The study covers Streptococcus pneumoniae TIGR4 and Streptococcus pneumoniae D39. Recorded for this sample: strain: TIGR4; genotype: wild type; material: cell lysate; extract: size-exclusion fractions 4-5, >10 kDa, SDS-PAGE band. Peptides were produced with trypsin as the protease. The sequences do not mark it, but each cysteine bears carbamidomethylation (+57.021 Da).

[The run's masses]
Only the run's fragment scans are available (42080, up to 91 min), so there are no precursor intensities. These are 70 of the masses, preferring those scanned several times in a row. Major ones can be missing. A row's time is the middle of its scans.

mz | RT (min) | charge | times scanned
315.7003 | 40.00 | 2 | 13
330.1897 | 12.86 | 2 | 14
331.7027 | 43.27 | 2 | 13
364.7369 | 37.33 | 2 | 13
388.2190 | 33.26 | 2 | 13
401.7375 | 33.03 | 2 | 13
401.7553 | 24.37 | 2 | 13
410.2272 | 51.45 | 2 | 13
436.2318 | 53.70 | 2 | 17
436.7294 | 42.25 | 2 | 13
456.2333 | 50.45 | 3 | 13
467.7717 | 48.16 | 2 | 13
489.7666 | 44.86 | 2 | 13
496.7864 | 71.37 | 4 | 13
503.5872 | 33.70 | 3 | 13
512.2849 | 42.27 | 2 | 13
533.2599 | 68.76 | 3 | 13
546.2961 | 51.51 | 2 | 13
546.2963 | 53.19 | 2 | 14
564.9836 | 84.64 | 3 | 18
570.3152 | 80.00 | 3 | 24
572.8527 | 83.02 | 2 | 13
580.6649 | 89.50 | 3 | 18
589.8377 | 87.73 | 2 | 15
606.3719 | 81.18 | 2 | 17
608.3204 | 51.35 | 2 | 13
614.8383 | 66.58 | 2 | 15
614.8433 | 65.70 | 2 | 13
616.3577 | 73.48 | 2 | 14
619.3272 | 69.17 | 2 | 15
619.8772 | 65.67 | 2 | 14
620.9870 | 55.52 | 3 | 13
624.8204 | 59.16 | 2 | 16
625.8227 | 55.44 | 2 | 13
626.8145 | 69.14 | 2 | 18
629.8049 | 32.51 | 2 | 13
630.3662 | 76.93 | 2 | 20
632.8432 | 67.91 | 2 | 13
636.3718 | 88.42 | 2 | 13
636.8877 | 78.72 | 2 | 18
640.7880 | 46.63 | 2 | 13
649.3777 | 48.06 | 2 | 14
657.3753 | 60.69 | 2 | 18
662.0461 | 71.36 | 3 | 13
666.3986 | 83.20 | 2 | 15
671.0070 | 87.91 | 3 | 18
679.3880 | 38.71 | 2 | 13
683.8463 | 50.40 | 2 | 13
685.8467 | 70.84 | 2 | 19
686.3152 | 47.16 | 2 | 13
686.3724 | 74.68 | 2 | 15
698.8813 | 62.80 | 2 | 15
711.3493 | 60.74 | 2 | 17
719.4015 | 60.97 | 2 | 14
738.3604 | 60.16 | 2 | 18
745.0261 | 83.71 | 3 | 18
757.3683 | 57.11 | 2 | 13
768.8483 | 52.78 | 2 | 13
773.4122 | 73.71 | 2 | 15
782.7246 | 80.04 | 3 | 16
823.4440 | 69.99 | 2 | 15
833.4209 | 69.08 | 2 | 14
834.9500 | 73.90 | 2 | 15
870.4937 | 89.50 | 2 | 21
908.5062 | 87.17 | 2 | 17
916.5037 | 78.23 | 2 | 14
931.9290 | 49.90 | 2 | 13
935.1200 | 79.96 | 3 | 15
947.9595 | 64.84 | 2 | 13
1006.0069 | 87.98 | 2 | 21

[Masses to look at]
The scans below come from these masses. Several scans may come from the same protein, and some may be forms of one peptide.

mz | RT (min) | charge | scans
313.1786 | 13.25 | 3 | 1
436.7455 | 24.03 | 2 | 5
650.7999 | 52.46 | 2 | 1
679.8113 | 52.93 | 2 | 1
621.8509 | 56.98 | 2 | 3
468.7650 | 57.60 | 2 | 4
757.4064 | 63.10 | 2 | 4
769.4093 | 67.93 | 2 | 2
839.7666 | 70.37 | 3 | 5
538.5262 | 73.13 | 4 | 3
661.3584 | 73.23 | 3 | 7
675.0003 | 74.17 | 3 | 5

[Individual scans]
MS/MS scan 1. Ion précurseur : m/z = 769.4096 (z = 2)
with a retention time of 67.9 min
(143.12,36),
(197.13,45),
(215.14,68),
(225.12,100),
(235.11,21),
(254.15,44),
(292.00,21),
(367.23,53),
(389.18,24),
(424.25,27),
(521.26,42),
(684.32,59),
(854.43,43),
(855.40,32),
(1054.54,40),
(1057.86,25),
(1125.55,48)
Interpreted peaks: 215.14 [a2], 225.12 [b2-H2O], 521.26 [y5], 684.32 [y6], 854.43 [y8], 1054.54 [y10]
ID: ELGIATVAVYSTADK [90%]

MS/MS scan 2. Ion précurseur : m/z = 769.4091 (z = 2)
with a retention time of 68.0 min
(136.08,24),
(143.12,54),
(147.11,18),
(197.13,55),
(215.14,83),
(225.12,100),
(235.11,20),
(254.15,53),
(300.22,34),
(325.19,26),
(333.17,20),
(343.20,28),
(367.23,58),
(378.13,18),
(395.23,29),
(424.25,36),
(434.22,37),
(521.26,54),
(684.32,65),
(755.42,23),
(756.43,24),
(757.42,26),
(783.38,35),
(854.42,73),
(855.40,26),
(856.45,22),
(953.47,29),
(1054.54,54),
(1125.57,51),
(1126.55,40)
Same precursor as scan 1 and at about the same time. Recurring here: that scan's y5, y6, y8 and y10.
Interpreted peaks: 136.08 [Imm-Y], 147.11 [y1], 215.14 [a2], 225.12 [b2-H2O], 333.17 [y3], 343.20 [internal-GIAT], 395.23 [b4-H2O], 434.22 [y4], 521.26 [y5], 684.32 [y6], 755.42 [b8], 783.38 [y7], 854.42 [y8], 953.47 [y9], 1054.54 [y10], 1125.57 [y11]
ID: ELGIATVAVYSTADK [99%]

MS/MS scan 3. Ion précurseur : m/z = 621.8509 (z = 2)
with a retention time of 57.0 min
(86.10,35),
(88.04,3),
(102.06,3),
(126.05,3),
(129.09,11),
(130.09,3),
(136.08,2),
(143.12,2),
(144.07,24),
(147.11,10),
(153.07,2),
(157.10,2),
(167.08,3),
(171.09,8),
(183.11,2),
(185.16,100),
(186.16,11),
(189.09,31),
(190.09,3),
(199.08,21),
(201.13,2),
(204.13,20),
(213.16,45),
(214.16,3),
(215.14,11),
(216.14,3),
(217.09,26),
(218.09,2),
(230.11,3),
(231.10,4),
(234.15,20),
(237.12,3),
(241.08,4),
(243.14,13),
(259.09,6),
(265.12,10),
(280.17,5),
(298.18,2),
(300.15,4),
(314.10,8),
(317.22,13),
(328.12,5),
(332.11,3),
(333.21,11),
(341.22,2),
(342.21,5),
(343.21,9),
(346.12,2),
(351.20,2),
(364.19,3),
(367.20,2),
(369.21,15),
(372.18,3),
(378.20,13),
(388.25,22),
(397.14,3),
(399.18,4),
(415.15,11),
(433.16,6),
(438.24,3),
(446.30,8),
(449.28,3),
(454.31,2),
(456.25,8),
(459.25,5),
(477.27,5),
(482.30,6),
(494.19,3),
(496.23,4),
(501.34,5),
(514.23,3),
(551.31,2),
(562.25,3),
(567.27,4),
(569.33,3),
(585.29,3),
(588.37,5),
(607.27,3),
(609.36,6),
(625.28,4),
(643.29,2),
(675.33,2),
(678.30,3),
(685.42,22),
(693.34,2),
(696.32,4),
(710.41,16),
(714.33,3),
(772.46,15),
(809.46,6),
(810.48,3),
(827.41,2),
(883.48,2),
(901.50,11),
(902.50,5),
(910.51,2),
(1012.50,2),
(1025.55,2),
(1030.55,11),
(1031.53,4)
Interpreted peaks: 86.10 [Imm-L/I], 102.06 [Imm-E], 130.09 [y1-NH3], 147.11 [y1], 204.13 [y2], 213.16 [b2], 280.17 [internal-PSI-H2O], 298.18 [internal-PSI], 317.22 [y3], 342.21 [b3], 343.21 [y7++], 369.21 [internal-PSIA], 372.18 [internal-LEE], 388.25 [y4], 482.30 [internal-PSIAI], 501.34 [y5], 588.37 [y6], 685.42 [y7], 772.46 [y8], 883.48 [y9-H2O], 901.50 [y9], 1030.55 [y10]
ID: VLEESPSIAIGK [99%]
Likely interfering peptide: DTDTVTYLVSK, 2+, precursor 621.32. Ions: 332.11 [b3], 333.21 [y3], 433.16 [b4], 446.30 [y4], 609.36 [y5], 710.41 [y6], 1025.55 [y9]

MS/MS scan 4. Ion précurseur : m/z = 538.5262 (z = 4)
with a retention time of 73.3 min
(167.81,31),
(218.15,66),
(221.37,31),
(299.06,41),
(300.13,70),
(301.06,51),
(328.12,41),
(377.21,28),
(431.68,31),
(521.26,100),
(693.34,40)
Interpreted peaks: 218.15 [y2], 328.12 [internal-PDD], 521.26 [y5], 693.34 [y7]
ID: KVEKPDDLVSAFETASSEAK [60%] / another sequence or form [40%]

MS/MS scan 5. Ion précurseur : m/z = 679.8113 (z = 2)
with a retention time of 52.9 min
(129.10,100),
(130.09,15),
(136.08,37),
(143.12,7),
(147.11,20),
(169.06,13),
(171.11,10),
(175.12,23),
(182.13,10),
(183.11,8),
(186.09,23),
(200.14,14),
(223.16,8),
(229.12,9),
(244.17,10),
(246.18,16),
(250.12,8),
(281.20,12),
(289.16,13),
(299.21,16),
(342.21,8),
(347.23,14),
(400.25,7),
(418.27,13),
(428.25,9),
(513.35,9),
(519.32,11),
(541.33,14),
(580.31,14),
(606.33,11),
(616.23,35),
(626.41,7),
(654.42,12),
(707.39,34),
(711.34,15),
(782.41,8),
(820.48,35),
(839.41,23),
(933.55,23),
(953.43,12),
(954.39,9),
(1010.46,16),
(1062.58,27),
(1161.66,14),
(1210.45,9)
Interpreted peaks: 136.08 [Imm-Y], 169.06 [b2-NH3], 175.12 [y1], 186.09 [b2], 580.31 [y4], 711.34 [y5], 839.41 [y7], 1010.46 [y9]
ID: ANYGNGAMYIER [99%]

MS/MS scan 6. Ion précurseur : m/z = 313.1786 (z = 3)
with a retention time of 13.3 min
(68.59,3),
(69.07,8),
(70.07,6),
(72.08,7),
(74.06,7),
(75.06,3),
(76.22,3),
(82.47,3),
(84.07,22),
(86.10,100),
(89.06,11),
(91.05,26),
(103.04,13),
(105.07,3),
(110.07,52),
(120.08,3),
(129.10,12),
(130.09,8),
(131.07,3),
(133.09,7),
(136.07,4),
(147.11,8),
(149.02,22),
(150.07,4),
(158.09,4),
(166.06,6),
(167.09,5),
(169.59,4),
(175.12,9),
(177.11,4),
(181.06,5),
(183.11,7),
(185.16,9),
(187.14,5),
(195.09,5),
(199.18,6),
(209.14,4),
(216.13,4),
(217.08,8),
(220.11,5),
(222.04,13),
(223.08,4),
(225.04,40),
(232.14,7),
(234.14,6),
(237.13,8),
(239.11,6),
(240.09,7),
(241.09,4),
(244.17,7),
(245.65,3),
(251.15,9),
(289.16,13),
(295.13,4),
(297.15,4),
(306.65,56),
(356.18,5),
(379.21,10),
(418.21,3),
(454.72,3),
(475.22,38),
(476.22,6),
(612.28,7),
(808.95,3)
Interpreted peaks: 72.08 [Imm-V], 86.10 [Imm-L/I], 110.07 [Imm-H], 158.09 [y1-NH3], 167.09 [internal-HG-CO], 175.12 [y1], 195.09 [internal-HG], 199.18 [a2], 237.13 [internal-VH], 289.16 [y2], 306.65 [y5++], 356.18 [y6++], 475.22 [y4], 612.28 [y5]
ID: IIVHGENR [99%]

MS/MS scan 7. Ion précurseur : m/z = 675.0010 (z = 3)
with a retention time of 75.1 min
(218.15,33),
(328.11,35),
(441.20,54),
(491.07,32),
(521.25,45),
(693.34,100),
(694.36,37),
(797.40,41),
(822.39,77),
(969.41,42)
Interpreted peaks: 218.15 [y2], 521.25 [y5], 693.34 [y7], 797.40 [b7]
ID: VEKPDDLVSAFETASSEAK [90%]

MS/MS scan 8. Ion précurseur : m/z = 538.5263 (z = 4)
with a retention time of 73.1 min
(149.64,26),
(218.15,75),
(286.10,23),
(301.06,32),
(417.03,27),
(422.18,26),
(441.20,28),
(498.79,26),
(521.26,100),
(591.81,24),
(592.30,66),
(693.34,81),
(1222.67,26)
Against scan 7, this peptide measures about 128.09 Da heavier. Shared peaks include that scan's y2, y5 and y7.
Interpreted peaks: 218.15 [y2], 521.26 [y5], 591.81 [b11++], 592.30 [y6], 693.34 [y7]
ID: KVEKPDDLVSAFETASSEAK [90%]

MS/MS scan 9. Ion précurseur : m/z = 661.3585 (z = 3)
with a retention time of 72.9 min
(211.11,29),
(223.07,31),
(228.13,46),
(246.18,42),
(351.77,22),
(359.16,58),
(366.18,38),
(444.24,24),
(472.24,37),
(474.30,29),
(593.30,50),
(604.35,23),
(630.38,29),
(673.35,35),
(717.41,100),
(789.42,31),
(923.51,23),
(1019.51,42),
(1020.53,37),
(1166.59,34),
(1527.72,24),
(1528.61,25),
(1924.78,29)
Interpreted peaks: 211.11 [b2-NH3], 228.13 [b2], 246.18 [y2], 366.18 [internal-VEH], 593.30 [b5], 630.38 [y6], 717.41 [y7], 789.42 [b7], 1019.51 [b9], 1166.59 [b10]
ID: VQVEHPVTEFVSGVDIVK [99%]

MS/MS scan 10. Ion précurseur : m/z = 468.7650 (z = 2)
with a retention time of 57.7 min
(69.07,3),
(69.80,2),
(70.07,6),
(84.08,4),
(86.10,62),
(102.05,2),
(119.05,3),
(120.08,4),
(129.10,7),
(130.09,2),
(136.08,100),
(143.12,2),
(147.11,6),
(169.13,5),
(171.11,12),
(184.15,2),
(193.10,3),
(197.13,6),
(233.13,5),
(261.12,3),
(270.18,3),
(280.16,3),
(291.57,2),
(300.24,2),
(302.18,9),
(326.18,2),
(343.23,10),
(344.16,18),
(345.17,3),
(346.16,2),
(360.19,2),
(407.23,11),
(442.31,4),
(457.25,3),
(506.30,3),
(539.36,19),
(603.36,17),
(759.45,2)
Interpreted peaks: 70.07 [Imm-P], 84.08 [Imm-K-NH3], 86.10 [Imm-L/I], 129.10 [y1-H2O], 130.09 [y1-NH3], 136.08 [Imm-Y], 143.12 [a2], 147.11 [y1], 169.13 [internal-PV-CO], 171.11 [b2], 197.13 [internal-PV], 233.13 [internal-YP-CO], 261.12 [internal-YP], 270.18 [y5-CH4SO++], 302.18 [y5++], 343.23 [y3-CH4SO], 360.19 [internal-YPV], 407.23 [y3], 457.25 [internal-PVM[Oxidation]L], 539.36 [y5-CH4SO], 603.36 [y5], 759.45 [y7-CH4SO]
ID: IGYPVM[Oxidation]LK [99%]

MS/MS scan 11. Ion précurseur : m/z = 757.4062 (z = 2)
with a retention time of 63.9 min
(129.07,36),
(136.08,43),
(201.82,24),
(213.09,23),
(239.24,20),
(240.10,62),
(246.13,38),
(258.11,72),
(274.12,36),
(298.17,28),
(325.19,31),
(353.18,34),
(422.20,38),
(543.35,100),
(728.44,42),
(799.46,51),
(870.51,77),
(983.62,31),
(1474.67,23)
Interpreted peaks: 129.07 [internal-AG], 240.10 [b2-H2O], 258.11 [b2], 298.17 [internal-PLS], 353.18 [b3-H2O], 543.35 [y5], 728.44 [y7], 799.46 [y8], 870.51 [y9]
ID: EQICIAAGQPLSVK [90%]

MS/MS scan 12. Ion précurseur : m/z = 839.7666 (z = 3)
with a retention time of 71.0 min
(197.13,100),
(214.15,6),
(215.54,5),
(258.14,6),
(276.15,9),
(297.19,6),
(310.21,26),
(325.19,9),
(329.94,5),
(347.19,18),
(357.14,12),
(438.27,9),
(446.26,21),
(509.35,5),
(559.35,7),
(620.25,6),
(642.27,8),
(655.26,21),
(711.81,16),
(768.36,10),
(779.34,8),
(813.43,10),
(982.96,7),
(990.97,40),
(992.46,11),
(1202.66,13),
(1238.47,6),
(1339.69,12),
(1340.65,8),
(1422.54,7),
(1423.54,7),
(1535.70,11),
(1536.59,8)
Interpreted peaks: 258.14 [y2-H2O], 276.15 [y2], 297.19 [a4], 310.21 [internal-PVI], 325.19 [b4], 347.19 [y3], 357.14 [internal-PGSD], 446.26 [y4], 559.35 [y5], 990.97 [y19++], 1339.69 [y12]
ID: AGVPVIPGSDGEVHNSEEALIVAEK [90%]

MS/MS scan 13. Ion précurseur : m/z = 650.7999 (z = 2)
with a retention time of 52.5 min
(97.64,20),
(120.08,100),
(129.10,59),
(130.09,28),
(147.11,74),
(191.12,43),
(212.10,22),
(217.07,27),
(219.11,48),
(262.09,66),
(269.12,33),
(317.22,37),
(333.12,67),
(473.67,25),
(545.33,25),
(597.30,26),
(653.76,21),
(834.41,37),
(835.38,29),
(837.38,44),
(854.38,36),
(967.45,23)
Interpreted peaks: 120.08 [Imm-F], 129.10 [y1-H2O], 130.09 [y1-NH3], 147.11 [y1], 191.12 [a2], 219.11 [b2], 317.22 [y3], 545.33 [y5], 834.41 [y7]
ID: FATM[Oxidation]CEEVGIK [99%]

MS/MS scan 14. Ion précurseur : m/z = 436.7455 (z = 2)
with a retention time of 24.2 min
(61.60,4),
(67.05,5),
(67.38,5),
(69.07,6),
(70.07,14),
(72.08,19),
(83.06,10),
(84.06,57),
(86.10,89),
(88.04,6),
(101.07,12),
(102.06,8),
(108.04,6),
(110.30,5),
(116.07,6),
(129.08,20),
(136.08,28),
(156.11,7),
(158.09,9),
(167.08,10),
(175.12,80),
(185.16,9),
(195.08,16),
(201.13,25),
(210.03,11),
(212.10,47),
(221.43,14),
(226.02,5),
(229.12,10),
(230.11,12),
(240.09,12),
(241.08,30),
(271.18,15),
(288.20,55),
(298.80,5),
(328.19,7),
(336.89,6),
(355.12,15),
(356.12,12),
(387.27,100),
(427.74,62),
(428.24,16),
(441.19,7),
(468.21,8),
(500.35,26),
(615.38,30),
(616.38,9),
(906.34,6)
Interpreted peaks: 72.08 [Imm-V], 86.10 [Imm-L/I], 88.04 [Imm-D], 101.07 [a1], 102.06 [Imm-E], 158.09 [y1-NH3], 175.12 [y1], 229.12 [internal-DI], 230.11 [a2], 241.08 [b2-NH3], 271.18 [y2-NH3], 288.20 [y2], 328.19 [internal-DIV], 355.12 [b3-H2O], 387.27 [y3], 427.74 [prec-H2O++], 468.21 [b4-H2O], 500.35 [y4], 615.38 [y5]
ID: QEDIVLR [99%]

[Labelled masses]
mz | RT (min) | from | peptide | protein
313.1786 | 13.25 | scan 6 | IIVHGENR | accC
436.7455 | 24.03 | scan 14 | QEDIVLR | accC
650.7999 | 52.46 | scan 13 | FATM[Oxidation]CEEVGIK | accC
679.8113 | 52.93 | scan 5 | ANYGNGAMYIER | accC
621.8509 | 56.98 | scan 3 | VLEESPSIAIGK | accC
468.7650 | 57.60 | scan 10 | IGYPVM[Oxidation]LK | accC
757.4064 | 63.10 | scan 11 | EQICIAAGQPLSVK | accC
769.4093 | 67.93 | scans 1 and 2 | ELGIATVAVYSTADK | accC
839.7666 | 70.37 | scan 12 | AGVPVIPGSDGEVHNSEEALIVAEK | accC
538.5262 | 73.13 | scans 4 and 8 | KVEKPDDLVSAFETASSEAK | accC
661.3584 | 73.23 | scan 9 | VQVEHPVTEFVSGVDIVK | accC
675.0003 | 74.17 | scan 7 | VEKPDDLVSAFETASSEAK | accC

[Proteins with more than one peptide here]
- Scans 1, 2, 3, 5, 6, 7, 8, 9, 10, 11, 12, 13 and 14: 12 peptides of Biotin carboxylase (accC, A0A0H2ZNI3). These scans cover residues 23-37, 91-101, 126-158, 170-201, 238-249, 294-332 and 391-398 of its 455 residues. Scan 4 may belong here too.